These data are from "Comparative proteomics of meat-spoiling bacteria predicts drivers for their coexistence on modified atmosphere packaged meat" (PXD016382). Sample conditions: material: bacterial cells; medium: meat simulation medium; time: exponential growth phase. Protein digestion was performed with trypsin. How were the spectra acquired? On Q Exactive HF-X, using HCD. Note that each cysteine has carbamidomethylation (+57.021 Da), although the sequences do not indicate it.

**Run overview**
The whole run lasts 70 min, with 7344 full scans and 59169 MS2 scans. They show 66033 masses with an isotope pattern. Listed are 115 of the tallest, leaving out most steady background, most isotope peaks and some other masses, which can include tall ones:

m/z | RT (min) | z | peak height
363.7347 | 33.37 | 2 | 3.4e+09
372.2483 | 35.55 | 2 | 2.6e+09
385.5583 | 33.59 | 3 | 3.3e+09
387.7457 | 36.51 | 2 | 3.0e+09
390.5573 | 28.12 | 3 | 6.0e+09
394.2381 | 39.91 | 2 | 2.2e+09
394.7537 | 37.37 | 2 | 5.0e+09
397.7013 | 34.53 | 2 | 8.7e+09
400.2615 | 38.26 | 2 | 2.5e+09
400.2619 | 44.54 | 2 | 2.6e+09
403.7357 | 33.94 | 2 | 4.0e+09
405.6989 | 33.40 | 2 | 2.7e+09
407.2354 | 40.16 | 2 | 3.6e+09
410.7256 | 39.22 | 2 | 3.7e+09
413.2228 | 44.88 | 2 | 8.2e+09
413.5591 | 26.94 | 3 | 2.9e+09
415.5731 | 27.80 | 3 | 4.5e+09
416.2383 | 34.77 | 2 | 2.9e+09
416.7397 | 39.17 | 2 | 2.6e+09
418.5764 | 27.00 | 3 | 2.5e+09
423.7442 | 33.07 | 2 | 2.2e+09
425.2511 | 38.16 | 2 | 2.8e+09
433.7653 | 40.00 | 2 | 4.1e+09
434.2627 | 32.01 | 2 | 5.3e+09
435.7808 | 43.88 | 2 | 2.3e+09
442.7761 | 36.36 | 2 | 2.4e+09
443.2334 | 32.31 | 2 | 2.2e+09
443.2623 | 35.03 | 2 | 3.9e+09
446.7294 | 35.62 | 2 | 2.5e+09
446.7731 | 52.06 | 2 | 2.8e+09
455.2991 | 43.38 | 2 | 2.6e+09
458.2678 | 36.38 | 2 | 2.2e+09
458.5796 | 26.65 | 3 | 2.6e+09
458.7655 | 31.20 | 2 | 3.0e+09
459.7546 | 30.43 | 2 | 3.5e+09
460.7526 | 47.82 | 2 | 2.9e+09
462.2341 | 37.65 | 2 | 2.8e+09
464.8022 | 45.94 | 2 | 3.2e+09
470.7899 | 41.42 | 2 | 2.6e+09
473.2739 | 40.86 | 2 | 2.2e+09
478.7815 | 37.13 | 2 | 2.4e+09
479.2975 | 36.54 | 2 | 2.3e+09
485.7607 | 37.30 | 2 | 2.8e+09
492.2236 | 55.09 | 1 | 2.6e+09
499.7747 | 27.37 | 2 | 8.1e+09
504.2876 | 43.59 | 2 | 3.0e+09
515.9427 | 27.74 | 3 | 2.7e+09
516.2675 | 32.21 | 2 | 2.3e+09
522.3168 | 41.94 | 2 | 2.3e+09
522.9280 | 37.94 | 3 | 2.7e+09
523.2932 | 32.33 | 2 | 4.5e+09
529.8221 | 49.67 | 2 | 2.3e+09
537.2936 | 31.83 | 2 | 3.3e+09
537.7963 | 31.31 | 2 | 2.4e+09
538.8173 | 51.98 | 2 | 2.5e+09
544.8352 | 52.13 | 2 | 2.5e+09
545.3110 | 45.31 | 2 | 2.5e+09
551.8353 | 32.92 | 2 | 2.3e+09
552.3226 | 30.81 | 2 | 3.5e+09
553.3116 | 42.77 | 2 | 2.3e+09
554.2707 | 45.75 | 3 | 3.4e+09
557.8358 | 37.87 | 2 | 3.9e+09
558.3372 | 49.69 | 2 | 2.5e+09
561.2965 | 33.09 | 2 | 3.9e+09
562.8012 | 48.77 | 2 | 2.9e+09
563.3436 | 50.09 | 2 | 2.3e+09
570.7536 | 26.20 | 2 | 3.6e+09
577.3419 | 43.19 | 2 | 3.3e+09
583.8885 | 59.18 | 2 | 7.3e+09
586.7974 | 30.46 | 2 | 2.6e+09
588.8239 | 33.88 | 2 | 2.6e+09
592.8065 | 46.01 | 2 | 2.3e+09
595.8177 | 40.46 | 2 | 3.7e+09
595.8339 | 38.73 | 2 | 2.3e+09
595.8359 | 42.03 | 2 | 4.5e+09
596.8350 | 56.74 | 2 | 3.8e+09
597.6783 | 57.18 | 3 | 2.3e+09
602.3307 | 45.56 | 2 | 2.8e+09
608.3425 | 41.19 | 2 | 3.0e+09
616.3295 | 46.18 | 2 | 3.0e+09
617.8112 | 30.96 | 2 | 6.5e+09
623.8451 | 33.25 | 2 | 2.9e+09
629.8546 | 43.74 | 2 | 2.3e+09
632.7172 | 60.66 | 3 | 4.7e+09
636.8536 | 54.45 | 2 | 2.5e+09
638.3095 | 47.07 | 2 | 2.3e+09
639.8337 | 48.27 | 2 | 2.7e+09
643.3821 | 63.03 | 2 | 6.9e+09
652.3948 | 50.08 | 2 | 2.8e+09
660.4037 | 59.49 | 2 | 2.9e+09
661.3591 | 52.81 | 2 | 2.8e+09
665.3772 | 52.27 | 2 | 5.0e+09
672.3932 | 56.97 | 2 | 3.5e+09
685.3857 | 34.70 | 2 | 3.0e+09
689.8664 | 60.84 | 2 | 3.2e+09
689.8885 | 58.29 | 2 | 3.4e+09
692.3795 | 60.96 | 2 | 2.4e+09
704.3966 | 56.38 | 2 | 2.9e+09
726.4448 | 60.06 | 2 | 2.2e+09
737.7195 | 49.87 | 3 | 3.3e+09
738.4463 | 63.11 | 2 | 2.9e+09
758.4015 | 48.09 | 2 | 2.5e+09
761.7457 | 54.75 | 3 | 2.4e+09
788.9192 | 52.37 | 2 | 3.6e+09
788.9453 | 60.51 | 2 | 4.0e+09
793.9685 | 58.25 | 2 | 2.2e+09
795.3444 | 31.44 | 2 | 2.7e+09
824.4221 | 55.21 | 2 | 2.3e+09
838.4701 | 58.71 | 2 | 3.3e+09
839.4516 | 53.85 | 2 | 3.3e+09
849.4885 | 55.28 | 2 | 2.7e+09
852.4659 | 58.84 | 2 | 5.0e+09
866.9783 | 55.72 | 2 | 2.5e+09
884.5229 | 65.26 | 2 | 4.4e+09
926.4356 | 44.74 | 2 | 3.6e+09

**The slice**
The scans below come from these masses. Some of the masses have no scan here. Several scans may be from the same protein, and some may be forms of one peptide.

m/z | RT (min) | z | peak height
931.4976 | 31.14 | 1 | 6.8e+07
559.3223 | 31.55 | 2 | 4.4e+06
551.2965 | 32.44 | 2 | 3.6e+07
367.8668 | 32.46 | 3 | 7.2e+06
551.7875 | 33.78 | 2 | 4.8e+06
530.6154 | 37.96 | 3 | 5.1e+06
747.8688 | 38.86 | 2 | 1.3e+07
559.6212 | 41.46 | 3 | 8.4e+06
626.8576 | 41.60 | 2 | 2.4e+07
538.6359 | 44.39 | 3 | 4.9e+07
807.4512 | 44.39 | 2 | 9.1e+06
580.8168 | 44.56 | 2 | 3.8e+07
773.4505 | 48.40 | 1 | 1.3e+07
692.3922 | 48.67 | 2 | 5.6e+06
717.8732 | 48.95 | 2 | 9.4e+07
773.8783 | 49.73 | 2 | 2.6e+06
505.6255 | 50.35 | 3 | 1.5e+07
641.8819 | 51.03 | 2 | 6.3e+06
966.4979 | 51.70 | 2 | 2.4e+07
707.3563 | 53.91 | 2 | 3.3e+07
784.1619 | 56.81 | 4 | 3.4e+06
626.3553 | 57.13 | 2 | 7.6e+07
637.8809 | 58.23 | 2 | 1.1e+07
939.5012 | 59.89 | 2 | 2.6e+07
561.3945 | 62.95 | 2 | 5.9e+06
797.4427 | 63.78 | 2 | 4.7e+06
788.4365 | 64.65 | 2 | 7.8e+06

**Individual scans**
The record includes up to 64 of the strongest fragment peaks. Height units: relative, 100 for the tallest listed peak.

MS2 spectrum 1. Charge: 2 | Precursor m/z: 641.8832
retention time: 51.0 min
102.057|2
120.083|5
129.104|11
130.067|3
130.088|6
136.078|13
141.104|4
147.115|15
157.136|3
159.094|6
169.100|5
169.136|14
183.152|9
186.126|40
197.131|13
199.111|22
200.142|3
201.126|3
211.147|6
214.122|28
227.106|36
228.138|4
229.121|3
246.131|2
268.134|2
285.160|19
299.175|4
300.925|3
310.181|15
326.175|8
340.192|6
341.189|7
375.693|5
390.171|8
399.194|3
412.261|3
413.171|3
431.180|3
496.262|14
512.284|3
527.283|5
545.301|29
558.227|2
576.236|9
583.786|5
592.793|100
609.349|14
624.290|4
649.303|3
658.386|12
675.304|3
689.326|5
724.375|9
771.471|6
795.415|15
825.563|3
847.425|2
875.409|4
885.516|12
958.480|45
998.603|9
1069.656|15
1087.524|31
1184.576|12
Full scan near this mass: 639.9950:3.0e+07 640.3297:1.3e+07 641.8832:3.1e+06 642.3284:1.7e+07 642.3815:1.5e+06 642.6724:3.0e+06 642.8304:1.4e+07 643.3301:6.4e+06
Matched peaks: a2 at 186.126; y5 at 545.301; b2 at 214.122; b3 at 285.160; y1 at 147.115; y6 at 658.386; y8 at 885.516; y1-H2O at 129.104; y9 at 998.603; y1-NH3 at 130.088; y7 at 771.471; int. ALN at 299.175; int. ALNI at 412.261; int. PTAE at 399.194; Imm-E at 102.057; b3-NH3 at 268.134
First choice: NVALNILPTAEK
Reliability: 99%
Protein: Peptidase S74 domain-containing protein (CNY62_02410, A0A291BVT7)
Another precursor seems to contribute: VPEYADIWYK [z=2] - b2 at 197.131; y2 at 310.181; b3 at 326.175; y3 at 496.262; y4 at 609.349; b6 at 675.304; y5 at 724.375; y6 at 795.415; y7 at 958.480; y8 at 1087.524; y9 at 1184.576

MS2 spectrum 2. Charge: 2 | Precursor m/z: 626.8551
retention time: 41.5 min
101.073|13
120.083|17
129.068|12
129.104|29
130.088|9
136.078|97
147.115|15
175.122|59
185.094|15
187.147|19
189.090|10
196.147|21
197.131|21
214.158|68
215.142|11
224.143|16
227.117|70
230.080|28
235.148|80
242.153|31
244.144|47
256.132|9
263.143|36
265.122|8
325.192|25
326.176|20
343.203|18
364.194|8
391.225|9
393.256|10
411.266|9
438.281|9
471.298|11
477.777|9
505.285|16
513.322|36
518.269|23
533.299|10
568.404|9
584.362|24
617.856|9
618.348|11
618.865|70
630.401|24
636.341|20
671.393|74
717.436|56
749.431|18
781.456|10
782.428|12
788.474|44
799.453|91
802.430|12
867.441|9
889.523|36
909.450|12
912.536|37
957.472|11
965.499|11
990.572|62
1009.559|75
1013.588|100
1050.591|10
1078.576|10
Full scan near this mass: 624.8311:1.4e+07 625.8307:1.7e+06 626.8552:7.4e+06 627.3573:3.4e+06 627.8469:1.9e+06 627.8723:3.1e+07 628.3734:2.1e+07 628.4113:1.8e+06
Matched peaks: Imm-Y at 136.078; a2 at 235.148; y10 at 990.572; y1 at 175.122; y7 at 717.436; y8 at 788.474; y9 at 889.523; b2 at 263.143; y6 at 630.401; b5-H2O at 518.269; int. GTLA at 343.203; b10 at 965.499; p-NH3 2+ at 618.348; p-H2O 2+ at 617.856; b3 at 364.194
First choice: VYTTASGTLALR
Reliability: 99%
Protein: Uncharacterized protein (CNY62_02905, A0A291BW23)

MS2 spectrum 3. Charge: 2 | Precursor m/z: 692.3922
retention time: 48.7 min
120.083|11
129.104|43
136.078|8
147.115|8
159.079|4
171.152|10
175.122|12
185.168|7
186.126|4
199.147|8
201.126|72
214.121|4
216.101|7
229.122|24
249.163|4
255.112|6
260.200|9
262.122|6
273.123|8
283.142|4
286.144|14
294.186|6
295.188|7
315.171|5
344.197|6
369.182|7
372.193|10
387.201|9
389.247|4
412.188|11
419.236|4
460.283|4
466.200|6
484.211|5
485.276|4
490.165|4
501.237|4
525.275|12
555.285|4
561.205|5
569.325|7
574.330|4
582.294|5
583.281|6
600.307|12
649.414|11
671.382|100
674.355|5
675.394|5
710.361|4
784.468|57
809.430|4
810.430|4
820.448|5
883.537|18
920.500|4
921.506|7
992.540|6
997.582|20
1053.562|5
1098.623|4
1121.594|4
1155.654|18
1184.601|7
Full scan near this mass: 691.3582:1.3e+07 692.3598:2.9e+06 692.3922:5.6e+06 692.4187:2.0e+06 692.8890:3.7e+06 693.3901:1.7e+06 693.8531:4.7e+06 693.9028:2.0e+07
Matched peaks: y6 at 671.382; a2 at 201.126; y7 at 784.468; y1-H2O at 129.104; b2 at 229.122; y9 at 997.582; y11 at 1155.654; y8 at 883.537; b3 at 286.144; int. PNAEL at 525.275; b6 at 600.307; int. PNAE at 412.188; int. GTNV at 372.193; y2 at 260.200; int. GTN at 273.123; y1 at 147.115; y11-H2O 2+ at 569.325; b4-H2O at 369.182; int. TN at 216.101; int. GTN-H2O at 255.112; b6-NH3 at 583.281; b6-H2O at 582.294; b5-NH3 at 484.211; int. TNV at 315.171; int. NV at 214.121; y10 at 1098.623; int. GT at 159.079; b5 at 501.237; y5 at 574.330; int. PNA at 283.142; y3 at 389.247; y4 at 460.283; int. NV-CO at 186.126
First choice: DIGTNVLPNAELK
Reliability: 90%
Protein: Cytidylate kinase (cmk, A0A1D2LVR7)

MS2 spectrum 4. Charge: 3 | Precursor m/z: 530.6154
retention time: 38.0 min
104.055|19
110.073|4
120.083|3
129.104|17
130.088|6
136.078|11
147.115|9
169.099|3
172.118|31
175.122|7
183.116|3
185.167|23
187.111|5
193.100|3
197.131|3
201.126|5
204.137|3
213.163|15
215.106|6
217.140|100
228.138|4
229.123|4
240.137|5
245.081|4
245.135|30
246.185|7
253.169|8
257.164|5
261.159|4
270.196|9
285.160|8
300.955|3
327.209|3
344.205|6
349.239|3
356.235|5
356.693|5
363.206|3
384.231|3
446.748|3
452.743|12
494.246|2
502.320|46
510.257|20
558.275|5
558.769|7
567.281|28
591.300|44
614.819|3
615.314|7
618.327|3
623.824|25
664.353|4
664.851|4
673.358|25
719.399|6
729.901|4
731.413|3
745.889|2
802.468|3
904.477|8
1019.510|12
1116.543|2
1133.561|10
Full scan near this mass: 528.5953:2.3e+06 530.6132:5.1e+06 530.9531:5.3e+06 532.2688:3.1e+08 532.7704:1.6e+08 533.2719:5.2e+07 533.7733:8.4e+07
Matched peaks: y1-H2O at 129.104; y1 at 147.115; b2 at 215.106; y1-NH3 at 130.088; a2 at 187.111; y2 at 261.159; y5 at 618.327; y6 at 731.413; y13 2+ at 745.889
First choice: VDELDSSIINKDNK
Reliability: 90%
Protein: Uncharacterized protein (CNY62_02905, A0A291BW23)

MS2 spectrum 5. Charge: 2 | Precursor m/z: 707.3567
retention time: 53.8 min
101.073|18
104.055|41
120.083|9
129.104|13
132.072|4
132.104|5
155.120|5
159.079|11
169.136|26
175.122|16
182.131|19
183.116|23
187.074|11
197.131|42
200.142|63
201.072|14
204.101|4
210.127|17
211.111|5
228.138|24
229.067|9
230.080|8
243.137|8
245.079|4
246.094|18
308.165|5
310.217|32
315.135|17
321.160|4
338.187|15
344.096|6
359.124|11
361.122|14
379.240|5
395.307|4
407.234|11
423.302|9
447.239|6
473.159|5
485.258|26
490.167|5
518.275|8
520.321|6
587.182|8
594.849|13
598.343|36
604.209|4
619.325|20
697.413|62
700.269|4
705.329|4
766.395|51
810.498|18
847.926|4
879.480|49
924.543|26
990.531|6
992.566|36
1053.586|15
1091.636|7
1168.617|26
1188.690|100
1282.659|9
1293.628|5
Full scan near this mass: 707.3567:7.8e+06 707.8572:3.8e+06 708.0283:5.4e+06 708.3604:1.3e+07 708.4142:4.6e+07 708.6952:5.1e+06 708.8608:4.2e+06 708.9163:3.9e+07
Matched peaks: y5 at 697.413; Imm-M at 104.055; y4 at 598.343; y3 at 485.258; y7 at 924.543; y9 at 1168.617; y6 at 810.498; b2 at 246.094; y1 at 175.122; y2 at 338.187; y8 at 1053.586; b3 at 361.122; int. NDE at 359.124; Imm-F at 120.083; b2-NH3 at 229.067; y10 at 1282.659; b5-NH3 at 587.182; b3-NH3 at 344.096; b4 at 490.167; b5 at 604.209; b6-NH3 at 700.269; y2-NH3 at 321.160
First choice: MNDENIVLFYR
Reliability: 99%
Protein: Uncharacterized protein (CNY62_02905, A0A291BW23)

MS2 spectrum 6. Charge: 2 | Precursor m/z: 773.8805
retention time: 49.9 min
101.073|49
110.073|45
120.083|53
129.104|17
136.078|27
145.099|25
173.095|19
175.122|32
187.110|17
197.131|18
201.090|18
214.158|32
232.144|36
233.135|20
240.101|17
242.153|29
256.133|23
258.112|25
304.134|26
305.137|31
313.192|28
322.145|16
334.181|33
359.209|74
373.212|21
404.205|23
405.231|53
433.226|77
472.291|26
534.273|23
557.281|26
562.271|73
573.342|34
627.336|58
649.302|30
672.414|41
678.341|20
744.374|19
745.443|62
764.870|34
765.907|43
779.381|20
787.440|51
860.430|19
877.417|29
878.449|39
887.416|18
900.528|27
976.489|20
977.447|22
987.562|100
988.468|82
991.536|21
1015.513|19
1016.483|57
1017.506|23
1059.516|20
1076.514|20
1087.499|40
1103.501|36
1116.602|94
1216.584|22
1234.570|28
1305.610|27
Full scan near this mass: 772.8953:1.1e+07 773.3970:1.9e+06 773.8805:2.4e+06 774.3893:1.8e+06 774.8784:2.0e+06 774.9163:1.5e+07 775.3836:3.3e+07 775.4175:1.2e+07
Matched peaks: Imm-F at 120.083; a1 at 101.073; y11 at 1087.499; y2 at 232.144; p-H2O 2+ at 764.870; y1 at 175.122; a2 at 214.158; b2 at 242.153; b3 at 313.192; y12 at 1234.570; y13 at 1305.610; y9 at 887.416
First choice: QLAFAEN(-nh3)GGVVMDGR
Reliability: 35%
Protein: Cytidylate kinase (cmk, A0A1D2LVR7), if the peptide is right

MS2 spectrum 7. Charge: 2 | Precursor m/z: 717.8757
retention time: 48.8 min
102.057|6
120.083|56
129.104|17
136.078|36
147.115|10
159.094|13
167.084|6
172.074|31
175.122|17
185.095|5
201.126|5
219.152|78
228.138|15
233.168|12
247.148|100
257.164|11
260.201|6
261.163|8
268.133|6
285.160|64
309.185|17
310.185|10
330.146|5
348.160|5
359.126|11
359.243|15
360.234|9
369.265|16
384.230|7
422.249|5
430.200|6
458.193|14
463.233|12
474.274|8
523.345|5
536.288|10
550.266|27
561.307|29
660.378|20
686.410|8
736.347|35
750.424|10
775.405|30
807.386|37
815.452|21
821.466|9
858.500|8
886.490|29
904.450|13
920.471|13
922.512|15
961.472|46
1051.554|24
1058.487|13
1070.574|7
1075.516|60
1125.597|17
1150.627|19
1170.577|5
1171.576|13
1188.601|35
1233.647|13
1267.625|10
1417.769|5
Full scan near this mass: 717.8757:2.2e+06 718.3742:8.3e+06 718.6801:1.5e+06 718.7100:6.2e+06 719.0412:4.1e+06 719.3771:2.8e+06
Matched peaks: b2 at 247.148; a2 at 219.152; y10 at 1075.516; Imm-F at 120.083; b9 at 961.472; y11 at 1188.601; y7 at 775.405; y5 at 561.307; y6 at 660.378; y1 at 175.122; int. LN at 228.138; y3 at 359.243; y8 at 904.450; b10-H2O at 1058.487; y11-NH3 at 1171.576; int. FL-CO at 233.168; b3 at 360.234; b4 at 474.274; int. FL at 261.163; Imm-E at 102.057
First choice: VFLNGEDVSDAIR
Reliability: 99%
Protein: Cytidylate kinase (cmk, A0A1D2LVR7)
Another precursor seems to contribute: NGLVETATLNFQK [z=2] - y1 at 147.115; b2 at 172.074; b3 at 285.160; b4 at 384.230; y4 at 536.288; y6 at 750.424; y7 at 821.466; y8 at 922.512; y9 at 1051.554; y10 at 1150.627

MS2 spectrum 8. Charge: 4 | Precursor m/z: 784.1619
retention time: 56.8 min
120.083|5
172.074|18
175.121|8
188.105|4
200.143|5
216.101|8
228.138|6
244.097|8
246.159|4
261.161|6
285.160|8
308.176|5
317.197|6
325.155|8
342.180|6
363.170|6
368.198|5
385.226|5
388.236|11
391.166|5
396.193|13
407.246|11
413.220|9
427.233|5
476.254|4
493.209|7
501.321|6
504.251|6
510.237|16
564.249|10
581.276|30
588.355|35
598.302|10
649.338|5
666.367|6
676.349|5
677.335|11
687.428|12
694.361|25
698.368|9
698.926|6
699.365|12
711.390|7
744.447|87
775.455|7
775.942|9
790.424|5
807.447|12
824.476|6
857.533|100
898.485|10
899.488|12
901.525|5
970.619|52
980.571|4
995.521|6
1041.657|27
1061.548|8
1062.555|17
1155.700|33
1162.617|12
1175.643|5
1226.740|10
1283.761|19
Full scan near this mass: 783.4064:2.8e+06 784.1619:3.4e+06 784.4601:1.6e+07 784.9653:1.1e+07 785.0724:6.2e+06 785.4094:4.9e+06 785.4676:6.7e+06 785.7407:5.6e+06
Matched peaks: no assignments
First choice: none found

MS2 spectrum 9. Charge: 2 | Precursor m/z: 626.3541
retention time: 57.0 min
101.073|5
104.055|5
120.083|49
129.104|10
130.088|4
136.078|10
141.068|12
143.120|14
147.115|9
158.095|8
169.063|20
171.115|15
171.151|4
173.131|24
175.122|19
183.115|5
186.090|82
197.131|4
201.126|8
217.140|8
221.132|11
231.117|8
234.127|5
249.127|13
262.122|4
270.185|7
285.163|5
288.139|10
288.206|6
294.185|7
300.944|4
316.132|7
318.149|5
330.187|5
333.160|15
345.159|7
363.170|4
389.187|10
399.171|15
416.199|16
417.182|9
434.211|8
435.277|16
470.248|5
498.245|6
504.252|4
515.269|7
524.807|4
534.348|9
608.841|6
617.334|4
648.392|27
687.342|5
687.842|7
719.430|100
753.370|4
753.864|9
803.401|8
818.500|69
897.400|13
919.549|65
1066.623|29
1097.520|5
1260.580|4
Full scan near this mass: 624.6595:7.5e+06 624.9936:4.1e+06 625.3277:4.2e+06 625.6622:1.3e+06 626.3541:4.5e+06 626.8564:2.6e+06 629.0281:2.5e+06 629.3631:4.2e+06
Matched peaks: y6 at 719.430; b2 at 186.090; y7 at 818.500; y8 at 919.549; Imm-F at 120.083; y9 at 1066.623; y5 at 648.392; int. TV-CO at 173.131; b2-NH3 at 169.063; y1 at 175.122; y3 at 435.277; b4-H2O at 416.199; b3 at 333.160; int. VA at 171.115; int. VA-CO at 143.120; int. FT at 249.127; int. FT-CO at 221.132; y4 at 534.348; b4-NH3 at 417.182; int. TV at 201.126; b4 at 434.211; int. FT-H2O at 231.117; a2 at 158.095; int. NFT-H2O at 345.159; b5-H2O at 515.269; b3-NH3 at 316.132; y2 at 288.206; int. NF-CO at 234.127; int. TV-H2O at 183.115; int. NFT at 363.170; int. NF at 262.122; y9-H2O 2+ at 524.807
First choice: ANFTVANVFLR
Reliability: 99%
Protein: Uncharacterized protein (CNY62_02905, A0A291BW23)

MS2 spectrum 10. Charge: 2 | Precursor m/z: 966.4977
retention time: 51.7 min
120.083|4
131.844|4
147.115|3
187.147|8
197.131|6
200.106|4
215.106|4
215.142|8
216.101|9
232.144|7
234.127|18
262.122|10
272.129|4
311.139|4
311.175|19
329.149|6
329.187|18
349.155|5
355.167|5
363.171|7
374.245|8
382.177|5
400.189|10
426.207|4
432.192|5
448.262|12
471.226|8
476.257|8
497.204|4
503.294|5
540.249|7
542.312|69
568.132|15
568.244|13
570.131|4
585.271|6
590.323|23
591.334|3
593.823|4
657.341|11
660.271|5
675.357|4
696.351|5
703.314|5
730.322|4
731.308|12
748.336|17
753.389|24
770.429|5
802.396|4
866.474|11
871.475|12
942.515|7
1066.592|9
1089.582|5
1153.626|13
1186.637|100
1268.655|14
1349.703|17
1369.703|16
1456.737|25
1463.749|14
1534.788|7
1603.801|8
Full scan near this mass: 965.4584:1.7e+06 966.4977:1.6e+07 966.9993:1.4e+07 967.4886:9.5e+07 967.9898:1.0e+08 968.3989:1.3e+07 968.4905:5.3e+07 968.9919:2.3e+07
Matched peaks: y13 at 1456.737; y6 at 753.389; y5 at 590.323; b3-H2O at 311.175; b3 at 329.187; y12 at 1369.703; y11 at 1268.655; y10 at 1153.626; a4 at 448.262; y7 at 866.474; y9 at 1066.592; b2 at 215.142; y14 at 1603.801; b4 at 476.257; y3 at 374.245; a2 at 187.147; int. TNF at 363.171; b2-H2O at 197.131; int. NFS at 349.155; y4 at 503.294; Imm-F at 120.083; y1 at 147.115
First choice: ITNFSTDSVTLYSENLK
Reliability: 99%
Protein: Uncharacterized protein (CNY62_02905, A0A291BW23)
Another precursor seems to contribute: AGAEAANYPFATIDPNVGR [z=2] - b3 at 200.106; y2 at 232.144; b4 at 329.149; b5 at 400.189; b6 at 471.226; y5 at 542.312; b7 at 585.271; y6 at 657.341; b8 at 748.336; y7 at 770.429; y8 at 871.475; y9 at 942.515; y10 at 1089.582; y11 at 1186.637; y12 at 1349.703; y13 at 1463.749; y14 at 1534.788

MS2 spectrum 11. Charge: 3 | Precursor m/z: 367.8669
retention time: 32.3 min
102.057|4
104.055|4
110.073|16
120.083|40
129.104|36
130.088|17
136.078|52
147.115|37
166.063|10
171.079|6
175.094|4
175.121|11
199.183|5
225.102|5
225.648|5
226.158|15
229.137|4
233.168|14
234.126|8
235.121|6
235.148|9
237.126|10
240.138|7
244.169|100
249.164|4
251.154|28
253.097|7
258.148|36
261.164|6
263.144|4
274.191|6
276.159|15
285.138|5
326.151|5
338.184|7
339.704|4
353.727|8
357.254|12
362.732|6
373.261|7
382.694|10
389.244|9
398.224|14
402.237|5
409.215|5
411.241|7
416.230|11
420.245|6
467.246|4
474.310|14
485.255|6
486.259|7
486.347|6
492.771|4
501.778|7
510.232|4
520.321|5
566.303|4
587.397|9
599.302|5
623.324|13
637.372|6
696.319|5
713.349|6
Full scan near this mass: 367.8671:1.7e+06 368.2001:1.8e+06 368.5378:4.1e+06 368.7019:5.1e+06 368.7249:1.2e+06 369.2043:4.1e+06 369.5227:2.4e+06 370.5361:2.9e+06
Matched peaks: Imm-F at 120.083; y1 at 147.115; y2-H2O at 258.148; y1-H2O at 129.104; b2 at 251.154; y1-NH3 at 130.088; Imm-H at 110.073; y2 at 276.159; b3 at 398.224; y3 at 389.244; b4-H2O 2+ at 234.126; y4-NH3 at 486.259; b4 at 485.255; b6 at 713.349; b6-NH3 at 696.319; b5 at 599.302; Imm-E at 102.057; b4-H2O at 467.246
First choice: IHFSNNIEK
Reliability: 99%
Protein: Uncharacterized protein (CNY62_02905, A0A291BW23)

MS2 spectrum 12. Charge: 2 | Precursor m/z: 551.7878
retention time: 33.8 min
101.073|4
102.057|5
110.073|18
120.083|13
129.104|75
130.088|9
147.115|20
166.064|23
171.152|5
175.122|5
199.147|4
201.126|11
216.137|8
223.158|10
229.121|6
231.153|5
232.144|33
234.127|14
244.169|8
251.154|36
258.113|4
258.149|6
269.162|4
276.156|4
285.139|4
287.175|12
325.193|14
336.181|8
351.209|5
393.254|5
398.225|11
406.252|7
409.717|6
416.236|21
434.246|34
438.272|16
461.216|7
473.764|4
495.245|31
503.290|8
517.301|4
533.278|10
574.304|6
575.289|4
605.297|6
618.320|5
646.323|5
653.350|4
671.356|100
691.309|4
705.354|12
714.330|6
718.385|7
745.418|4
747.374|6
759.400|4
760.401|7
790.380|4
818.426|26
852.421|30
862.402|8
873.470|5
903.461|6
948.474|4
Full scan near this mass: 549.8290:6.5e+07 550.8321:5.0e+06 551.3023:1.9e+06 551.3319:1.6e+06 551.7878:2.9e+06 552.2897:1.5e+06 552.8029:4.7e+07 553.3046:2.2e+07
Compared with scan 11, the neutral mass is about 0.98 Da heavier. Shared peaks include scan 11's b2, b3, y1 and y2. Moved by the same mass: scan 11's b6 to 714.330.
Matched peaks: y1-H2O at 129.104; b2 at 251.154; y8 2+ at 495.245; y7 at 852.421; y1 at 147.115; Imm-H at 110.073; b4-H2O 2+ at 234.127; Imm-F at 120.083; y6 at 705.354; b3 at 398.225; a2 at 223.158; y1-NH3 at 130.088; y4 at 503.290; y2-H2O at 258.149; b6 at 714.330; Imm-E at 102.057; y5 at 618.320; y2 at 276.156
First choice: IHFSN(deam)NIEK
Reliability: 95%
Protein: Uncharacterized protein (CNY62_02905, A0A291BW23)

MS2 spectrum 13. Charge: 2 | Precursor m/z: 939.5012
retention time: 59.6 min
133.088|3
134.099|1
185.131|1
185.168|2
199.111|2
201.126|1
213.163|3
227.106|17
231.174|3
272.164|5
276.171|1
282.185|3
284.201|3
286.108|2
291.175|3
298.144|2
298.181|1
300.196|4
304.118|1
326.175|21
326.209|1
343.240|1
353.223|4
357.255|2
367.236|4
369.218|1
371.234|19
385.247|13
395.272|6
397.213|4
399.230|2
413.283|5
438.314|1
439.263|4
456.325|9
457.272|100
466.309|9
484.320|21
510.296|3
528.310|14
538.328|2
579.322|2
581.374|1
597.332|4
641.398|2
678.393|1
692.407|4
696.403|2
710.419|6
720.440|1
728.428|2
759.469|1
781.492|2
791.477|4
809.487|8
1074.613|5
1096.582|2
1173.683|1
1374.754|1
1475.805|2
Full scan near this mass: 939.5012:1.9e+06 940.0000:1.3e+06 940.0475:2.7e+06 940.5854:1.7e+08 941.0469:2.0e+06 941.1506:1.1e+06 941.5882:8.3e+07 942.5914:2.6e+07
Matched peaks: y10 at 1074.613; b3-H2O at 286.108; y14 at 1475.805; y13 at 1374.754; y7 at 759.469; y11 at 1173.683; b3 at 304.118
First choice: SESVTSNVSEVAMVLAVR
Reliability: 90%
Protein: Cytidylate kinase (cmk, A0A1D2LVR7)

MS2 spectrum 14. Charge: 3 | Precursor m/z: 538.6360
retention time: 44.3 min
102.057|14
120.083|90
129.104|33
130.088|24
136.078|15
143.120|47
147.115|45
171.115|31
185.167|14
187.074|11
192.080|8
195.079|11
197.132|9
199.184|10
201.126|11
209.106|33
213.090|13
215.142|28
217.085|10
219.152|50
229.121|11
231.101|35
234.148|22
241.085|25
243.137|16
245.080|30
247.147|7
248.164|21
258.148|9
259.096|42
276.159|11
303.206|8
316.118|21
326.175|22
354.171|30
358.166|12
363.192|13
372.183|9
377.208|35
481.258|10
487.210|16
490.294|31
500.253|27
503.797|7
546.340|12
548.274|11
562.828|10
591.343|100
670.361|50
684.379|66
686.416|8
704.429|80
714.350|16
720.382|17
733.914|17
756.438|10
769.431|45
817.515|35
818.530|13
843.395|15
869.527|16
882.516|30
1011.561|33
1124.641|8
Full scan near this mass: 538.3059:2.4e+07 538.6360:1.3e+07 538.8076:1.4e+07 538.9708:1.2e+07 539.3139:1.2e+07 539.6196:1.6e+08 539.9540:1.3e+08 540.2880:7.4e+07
Matched peaks: Imm-F at 120.083; y12 2+ at 684.379; a2 at 219.152; y1 at 147.115; y1-H2O at 129.104; y1-NH3 at 130.088; y13 2+ at 733.914; Imm-Y at 136.078; Imm-E at 102.057; y3 at 303.206; b2 at 247.147
First choice: FVYRPEYLATAGVK
Reliability: 90%
Protein: Uncharacterized protein (CNY62_02905, A0A291BW23)
Another precursor seems to contribute: EEILTLTEK [z=2] - b2 at 259.096; y2 at 276.159; b3 at 372.183; y3 at 377.208; y4 at 490.294; y5 at 591.343; y6 at 704.429; y7 at 817.515

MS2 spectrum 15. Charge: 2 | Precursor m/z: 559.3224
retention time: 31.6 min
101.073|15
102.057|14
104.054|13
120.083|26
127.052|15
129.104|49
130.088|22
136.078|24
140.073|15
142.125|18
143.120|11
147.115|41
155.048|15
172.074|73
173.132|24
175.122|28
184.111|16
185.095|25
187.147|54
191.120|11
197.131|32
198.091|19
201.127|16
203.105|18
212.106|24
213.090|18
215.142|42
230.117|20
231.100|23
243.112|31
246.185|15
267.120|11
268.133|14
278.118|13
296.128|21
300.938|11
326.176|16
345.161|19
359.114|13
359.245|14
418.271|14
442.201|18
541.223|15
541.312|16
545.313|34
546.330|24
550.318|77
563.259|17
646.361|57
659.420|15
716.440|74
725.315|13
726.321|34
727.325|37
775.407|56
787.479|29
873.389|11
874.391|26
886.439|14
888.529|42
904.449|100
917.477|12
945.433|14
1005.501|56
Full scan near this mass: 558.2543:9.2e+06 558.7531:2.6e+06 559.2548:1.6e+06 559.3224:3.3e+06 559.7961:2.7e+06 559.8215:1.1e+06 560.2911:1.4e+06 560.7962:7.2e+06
Matched peaks: p-H2O 2+ at 550.318; y7 at 716.440; y1-H2O at 129.104; y9 at 888.529; y1 at 147.115; y8 at 787.479; b2-H2O at 212.106; y5 at 546.330; y1-NH3 at 130.088; b2 at 230.117; b5-NH3 at 442.201; b2-NH3 at 213.090; a1 at 101.073; y2 at 246.185; y6 at 659.420; y4 at 418.271
First choice: QTTAGLQTAVK
Reliability: 99%
Protein: Peptidase S74 domain-containing protein (CNY62_02410, A0A291BVT7)
Another precursor seems to contribute: ITEETGELAR [z=2] - y1 at 175.122; b2 at 215.142; y3 at 359.245; y5 at 545.313; y6 at 646.361; y7 at 775.407; y8 at 904.449; y9 at 1005.501

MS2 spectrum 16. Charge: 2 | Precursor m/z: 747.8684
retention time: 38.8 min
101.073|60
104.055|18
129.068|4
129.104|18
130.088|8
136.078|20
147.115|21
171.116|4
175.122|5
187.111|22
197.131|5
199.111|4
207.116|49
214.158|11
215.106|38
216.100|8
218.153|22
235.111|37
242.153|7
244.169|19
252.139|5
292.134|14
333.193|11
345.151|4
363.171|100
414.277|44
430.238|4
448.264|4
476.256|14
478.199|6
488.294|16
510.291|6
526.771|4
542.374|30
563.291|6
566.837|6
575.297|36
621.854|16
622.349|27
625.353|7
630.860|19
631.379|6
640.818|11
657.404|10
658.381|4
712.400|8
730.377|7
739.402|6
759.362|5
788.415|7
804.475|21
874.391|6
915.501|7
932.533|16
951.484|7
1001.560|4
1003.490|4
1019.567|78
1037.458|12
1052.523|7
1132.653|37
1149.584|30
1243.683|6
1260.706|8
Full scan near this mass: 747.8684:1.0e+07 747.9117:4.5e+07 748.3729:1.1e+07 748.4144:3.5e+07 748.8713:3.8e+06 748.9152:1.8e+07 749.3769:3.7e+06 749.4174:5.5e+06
Matched peaks: b2 at 215.106; y9 2+ at 575.297; y9 at 1149.584; a2 at 187.111; y1 at 147.115; Imm-Y at 136.078; Imm-M at 104.055; y1-H2O at 129.104; y4 at 488.294; y10 2+ at 640.818; y1-NH3 at 130.088; y5 at 625.353; y6 at 788.415; y8 at 1052.523; y7 at 951.484; y8 2+ at 526.771
First choice: DVMPTYYHNNLK
Reliability: 99%
Protein: Uncharacterized protein (CNY62_02905, A0A291BW23)
Another precursor seems to contribute: AYQISQFDKPVAK [z=2] - y2 at 218.153; b2 at 235.111; b3 at 363.171; y4 at 414.277; b4 at 476.256; y5 at 542.374; b5 at 563.291; y6 at 657.404; y7 at 804.475; y8 at 932.533; y9 at 1019.567; y10 at 1132.653; y11 at 1260.706

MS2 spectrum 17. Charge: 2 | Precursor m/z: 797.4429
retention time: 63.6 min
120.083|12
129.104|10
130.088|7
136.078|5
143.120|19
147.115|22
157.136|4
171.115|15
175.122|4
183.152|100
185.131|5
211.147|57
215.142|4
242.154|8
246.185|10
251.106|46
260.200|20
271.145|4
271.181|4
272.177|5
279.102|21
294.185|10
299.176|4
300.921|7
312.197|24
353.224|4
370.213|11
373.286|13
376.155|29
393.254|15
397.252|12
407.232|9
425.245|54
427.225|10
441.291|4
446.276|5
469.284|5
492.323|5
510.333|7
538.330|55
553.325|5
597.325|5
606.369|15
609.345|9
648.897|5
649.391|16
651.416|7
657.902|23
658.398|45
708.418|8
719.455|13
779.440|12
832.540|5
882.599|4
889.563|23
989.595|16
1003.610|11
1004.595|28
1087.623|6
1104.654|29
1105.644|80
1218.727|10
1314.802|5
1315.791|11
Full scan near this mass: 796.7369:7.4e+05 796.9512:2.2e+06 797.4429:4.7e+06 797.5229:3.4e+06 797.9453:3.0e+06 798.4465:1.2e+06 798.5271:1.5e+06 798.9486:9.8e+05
Matched peaks: y10 at 1105.644; a2 at 251.106; y12 2+ at 658.398; b3 at 376.155; y9 at 1004.595; int. PIT at 312.197; y8 at 889.563; y1 at 147.115; b2 at 279.102; y12-H2O 2+ at 649.391; y3 at 393.254; y5 at 606.369; y6 at 719.455; Imm-F at 120.083; y12 at 1315.791; int. PITN(deam) at 427.225; y11 at 1218.727; y2 at 246.185; int. PIT-H2O at 294.185; y1-H2O at 129.104; y1-NH3 at 130.088; y10-H2O at 1087.623; y4 at 492.323; y7 at 832.540; Imm-Y at 136.078; y10 2+ at 553.325
First choice: DYPITN(deam)GLINVFVK
Reliability: 99%
Protein: Uncharacterized protein (CNY62_02905, A0A291BW23)

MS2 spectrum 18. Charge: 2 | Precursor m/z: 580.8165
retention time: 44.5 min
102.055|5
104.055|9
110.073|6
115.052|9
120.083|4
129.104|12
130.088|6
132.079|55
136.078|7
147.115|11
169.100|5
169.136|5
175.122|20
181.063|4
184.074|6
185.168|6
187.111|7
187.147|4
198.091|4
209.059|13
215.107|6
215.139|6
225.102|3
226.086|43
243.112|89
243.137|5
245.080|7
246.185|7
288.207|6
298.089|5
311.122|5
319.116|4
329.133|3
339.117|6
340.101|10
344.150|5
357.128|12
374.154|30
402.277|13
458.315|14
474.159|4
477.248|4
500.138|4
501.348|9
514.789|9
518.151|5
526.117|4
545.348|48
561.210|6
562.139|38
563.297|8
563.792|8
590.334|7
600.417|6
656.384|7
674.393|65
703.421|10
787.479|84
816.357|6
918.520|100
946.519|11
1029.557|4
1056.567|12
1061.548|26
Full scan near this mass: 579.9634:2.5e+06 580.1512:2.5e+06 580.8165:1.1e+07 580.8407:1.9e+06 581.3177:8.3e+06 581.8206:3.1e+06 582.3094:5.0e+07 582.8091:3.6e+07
Matched peaks: y8 at 918.520; b2 at 243.112; y7 at 787.479; y6 at 674.393; y5 at 545.348; b2-NH3 at 226.086; b3 at 374.154; y1 at 175.122; y4 at 458.315; b3-NH3 at 357.128; y9-H2O 2+ at 514.789; Imm-M at 104.055; y6-H2O at 656.384; y2 at 288.207; int. LE at 243.137; Imm-E at 102.055; y9-NH3 at 1029.557; b2-H2O at 225.102
First choice: NQMLESGLIR
Reliability: 99%
Protein: Uncharacterized protein (CNY62_02905, A0A291BW23)

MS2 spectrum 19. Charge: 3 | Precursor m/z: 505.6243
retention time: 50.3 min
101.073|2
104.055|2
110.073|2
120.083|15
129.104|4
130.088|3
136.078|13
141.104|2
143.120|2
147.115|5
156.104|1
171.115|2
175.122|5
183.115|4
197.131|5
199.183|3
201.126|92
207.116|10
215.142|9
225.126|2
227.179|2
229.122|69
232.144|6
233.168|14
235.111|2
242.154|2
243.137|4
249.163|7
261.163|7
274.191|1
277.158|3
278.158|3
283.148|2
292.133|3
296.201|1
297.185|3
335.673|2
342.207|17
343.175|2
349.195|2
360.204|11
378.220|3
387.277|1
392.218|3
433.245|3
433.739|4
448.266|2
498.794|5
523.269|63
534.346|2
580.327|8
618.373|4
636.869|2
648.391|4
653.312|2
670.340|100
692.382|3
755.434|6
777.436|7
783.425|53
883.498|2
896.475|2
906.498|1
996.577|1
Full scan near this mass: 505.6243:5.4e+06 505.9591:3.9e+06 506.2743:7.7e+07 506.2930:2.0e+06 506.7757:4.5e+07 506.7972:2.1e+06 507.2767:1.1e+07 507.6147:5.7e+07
Matched peaks: Imm-Y at 136.078; a2 at 215.142; y10 2+ at 580.327; y7 at 755.434; y1 at 147.115; y9 2+ at 498.794; y1-H2O at 129.104; b2 at 243.137; y6 at 618.373; y8-NH3 2+ at 433.739; y7 2+ at 378.220; y2 at 278.158; y1-NH3 at 130.088; y3 at 349.195; Imm-Q at 101.073; b2-H2O at 225.126; y8 at 883.498; y11 2+ at 636.869; Imm-H at 110.073; y4 at 448.266; Imm-M at 104.055; y9 at 996.577
First choice: ELIYLQHGIVAMK
Reliability: 90%
Protein: Uncharacterized protein (CNY62_02905, A0A291BW23)

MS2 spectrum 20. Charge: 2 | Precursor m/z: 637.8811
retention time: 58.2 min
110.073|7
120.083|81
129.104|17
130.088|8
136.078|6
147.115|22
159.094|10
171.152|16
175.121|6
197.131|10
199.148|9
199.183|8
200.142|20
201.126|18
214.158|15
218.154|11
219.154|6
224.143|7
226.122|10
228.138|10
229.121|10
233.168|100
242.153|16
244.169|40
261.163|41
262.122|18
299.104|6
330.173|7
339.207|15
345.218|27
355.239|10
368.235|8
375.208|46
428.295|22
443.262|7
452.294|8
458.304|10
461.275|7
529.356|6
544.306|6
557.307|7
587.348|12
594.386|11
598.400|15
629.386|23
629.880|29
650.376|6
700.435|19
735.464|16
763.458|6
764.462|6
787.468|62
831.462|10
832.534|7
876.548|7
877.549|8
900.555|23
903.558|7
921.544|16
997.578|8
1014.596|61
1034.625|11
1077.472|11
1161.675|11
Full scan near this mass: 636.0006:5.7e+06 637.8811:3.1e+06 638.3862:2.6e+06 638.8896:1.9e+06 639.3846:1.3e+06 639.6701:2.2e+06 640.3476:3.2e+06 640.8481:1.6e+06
Matched peaks: a2 at 233.168; Imm-F at 120.083; y7 at 787.468; y9 at 1014.596; b3 at 375.208; b2 at 261.163; y2 at 244.169; y3 at 345.218; y8 at 900.555; y1 at 147.115; int. NL-CO at 200.142; y6 at 700.435; int. FN at 262.122; int. LS at 201.126; y1-H2O at 129.104; y5 at 587.348; y10 at 1161.675; int. NL at 228.138; y4 at 458.304; y9-NH3 at 997.578; y1-NH3 at 130.088; int. SLE at 330.173
First choice: LFNLSLEITPK
Reliability: 99%
Protein: Uncharacterized protein (CNY62_02905, A0A291BW23)

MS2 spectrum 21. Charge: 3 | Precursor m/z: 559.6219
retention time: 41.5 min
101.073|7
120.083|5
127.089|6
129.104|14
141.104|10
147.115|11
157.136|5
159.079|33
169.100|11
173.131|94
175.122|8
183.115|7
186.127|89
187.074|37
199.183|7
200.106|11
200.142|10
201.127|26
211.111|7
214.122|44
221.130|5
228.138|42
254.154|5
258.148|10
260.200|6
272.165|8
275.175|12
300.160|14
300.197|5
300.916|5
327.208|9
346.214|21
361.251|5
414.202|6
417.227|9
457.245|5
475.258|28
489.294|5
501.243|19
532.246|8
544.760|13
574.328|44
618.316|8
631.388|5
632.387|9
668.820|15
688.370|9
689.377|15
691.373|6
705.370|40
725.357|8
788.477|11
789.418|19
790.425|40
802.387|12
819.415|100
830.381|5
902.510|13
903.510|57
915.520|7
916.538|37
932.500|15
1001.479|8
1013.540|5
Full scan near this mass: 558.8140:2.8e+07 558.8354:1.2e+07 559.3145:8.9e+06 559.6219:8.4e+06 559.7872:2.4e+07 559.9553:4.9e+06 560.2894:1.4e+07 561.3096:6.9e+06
Matched peaks: b2 at 228.138; y9 2+ at 501.243; y12 2+ at 668.820; y10 2+ at 544.760; a2 at 200.142; y4 at 417.227; y9 at 1001.479; y13 2+ at 725.357; y1 at 175.122; b2-NH3 at 211.111; Imm-Q at 101.073; Imm-F at 120.083
First choice: INITFSPDEKN(deam)GGQR
Reliability: 90%
Protein: Cytidylate kinase (cmk, A0A1D2LVR7)

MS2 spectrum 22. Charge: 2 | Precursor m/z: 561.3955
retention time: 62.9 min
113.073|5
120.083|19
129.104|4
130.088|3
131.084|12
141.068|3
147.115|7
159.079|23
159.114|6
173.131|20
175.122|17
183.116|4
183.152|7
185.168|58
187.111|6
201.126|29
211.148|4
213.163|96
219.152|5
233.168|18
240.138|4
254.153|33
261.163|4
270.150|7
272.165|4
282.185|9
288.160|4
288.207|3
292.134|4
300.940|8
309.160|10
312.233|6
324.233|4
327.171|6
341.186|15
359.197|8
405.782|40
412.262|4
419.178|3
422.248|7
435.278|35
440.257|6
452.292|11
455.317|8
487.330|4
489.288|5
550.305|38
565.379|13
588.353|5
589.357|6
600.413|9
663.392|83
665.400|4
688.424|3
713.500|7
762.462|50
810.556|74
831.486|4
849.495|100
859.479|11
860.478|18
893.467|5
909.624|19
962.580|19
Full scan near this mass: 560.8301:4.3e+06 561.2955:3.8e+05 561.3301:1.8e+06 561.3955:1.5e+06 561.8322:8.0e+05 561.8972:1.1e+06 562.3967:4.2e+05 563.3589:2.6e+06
Matched peaks: b2 at 213.163; y7 at 810.556; a2 at 185.168; y7 2+ at 405.782; y8 at 909.624; int. PLLQI at 565.379; int. PLLQ at 452.292; y5 at 600.413; y8 2+ at 455.317; y6 at 713.500; y1 at 147.115; b3 at 312.233; int. PLL at 324.233; y1-H2O at 129.104; y4 at 487.330; y1-NH3 at 130.088
First choice: LVVPLLQIVK
Reliability: 99%
Protein: Peptidase S74 domain-containing protein (CNY62_02410, A0A291BVT7)

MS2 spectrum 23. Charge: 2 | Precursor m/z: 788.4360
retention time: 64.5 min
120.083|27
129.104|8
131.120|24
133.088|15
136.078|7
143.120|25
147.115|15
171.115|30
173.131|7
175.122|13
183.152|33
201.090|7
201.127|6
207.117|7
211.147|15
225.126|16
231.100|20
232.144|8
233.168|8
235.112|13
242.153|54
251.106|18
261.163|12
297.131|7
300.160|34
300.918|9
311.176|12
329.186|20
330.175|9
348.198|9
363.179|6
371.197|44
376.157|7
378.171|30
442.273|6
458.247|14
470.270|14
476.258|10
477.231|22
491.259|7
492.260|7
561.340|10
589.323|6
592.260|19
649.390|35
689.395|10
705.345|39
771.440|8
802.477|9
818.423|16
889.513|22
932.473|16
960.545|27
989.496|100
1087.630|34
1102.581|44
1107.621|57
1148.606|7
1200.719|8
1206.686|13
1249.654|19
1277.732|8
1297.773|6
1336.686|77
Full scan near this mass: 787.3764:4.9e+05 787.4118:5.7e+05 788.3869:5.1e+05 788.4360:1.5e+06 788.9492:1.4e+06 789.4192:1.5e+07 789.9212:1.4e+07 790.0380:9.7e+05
Matched peaks: y12 2+ at 649.390; y10 at 1087.630; Imm-F at 120.083; a2 at 251.106; y1 at 147.115; y11 at 1200.719; y1-H2O at 129.104; Imm-Y at 136.078; b3 at 376.157; y12 at 1297.773
First choice: DYPITNGLIN(-nh3)VFVK
Reliability: 20%
Alternative assignments: DYPITN(-nh3)GLINVFVK (20%)
Protein: Uncharacterized protein (CNY62_02905, A0A291BW23), if the peptide is right

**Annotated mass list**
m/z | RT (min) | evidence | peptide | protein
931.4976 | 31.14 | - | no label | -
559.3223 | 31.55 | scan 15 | QTTAGLQTAVK | Peptidase S74 domain-containing protein (A0A291BVT7)
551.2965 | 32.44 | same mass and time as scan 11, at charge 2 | IHFSNNIEK | Uncharacterized protein (A0A291BW23)
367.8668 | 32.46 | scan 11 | IHFSNNIEK | Uncharacterized protein (A0A291BW23)
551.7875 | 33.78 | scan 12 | IHFSN(deam)NIEK | Uncharacterized protein (A0A291BW23)
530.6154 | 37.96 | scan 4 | VDELDSSIINKDNK | Uncharacterized protein (A0A291BW23)
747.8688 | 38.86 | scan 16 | DVMPTYYHNNLK | Uncharacterized protein (A0A291BW23)
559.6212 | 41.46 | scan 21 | INITFSPDEKN(deam)GGQR | cmk
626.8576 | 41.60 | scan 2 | VYTTASGTLALR | Uncharacterized protein (A0A291BW23)
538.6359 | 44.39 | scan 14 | FVYRPEYLATAGVK | Uncharacterized protein (A0A291BW23)
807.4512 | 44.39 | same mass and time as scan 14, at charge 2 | FVYRPEYLATAGVK | Uncharacterized protein (A0A291BW23)
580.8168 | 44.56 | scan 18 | NQMLESGLIR | Uncharacterized protein (A0A291BW23)
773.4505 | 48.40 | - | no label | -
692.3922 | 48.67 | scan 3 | DIGTNVLPNAELK | cmk
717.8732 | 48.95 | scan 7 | VFLNGEDVSDAIR | cmk
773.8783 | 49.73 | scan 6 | QLAFAEN(-nh3)GGVVMDGR (only a guess) | cmk, if the peptide is right
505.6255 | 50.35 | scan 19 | ELIYLQHGIVAMK | Uncharacterized protein (A0A291BW23)
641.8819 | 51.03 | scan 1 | NVALNILPTAEK | Peptidase S74 domain-containing protein (A0A291BVT7)
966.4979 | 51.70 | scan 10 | ITNFSTDSVTLYSENLK | Uncharacterized protein (A0A291BW23)
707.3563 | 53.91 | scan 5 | MNDENIVLFYR | Uncharacterized protein (A0A291BW23)
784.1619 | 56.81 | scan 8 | no label | -
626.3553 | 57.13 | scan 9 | ANFTVANVFLR | Uncharacterized protein (A0A291BW23)
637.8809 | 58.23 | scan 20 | LFNLSLEITPK | Uncharacterized protein (A0A291BW23)
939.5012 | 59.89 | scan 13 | SESVTSNVSEVAMVLAVR | cmk
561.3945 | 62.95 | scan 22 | LVVPLLQIVK | Peptidase S74 domain-containing protein (A0A291BVT7)
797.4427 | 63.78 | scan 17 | DYPITN(deam)GLINVFVK | Uncharacterized protein (A0A291BW23)
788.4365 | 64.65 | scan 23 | DYPITNGLIN(-nh3)VFVK (only a guess) | Uncharacterized protein (A0A291BW23), if the peptide is right

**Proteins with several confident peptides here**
- Scans 1, 15 and 22: 3 peptides of Peptidase S74 domain-containing protein (CNY62_02410, A0A291BVT7). These scans cover residues 114-124, 201-212 and 714-723 of its 737 residues.
- Scans 2, 4, 5, 9, 10, 11, 12, 14, 16, 17, 18, 19 and 20: 12 peptides of Uncharacterized protein (CNY62_02905, A0A291BW23). These scans cover residues 88-101, 156-164, 222-233, 385-395, 533-546, 631-647, 709-719, 732-742, 816-829, 860-871, 876-888 and 924-933 of its 1141 residues. Scan 23 may belong here too.
- Scans 3, 7, 13 and 21: 4 peptides of Cytidylate kinase (cmk, A0A1D2LVR7). These scans cover residues 65-110 and 132-144 of its 227 residues. Scan 6 may belong here too.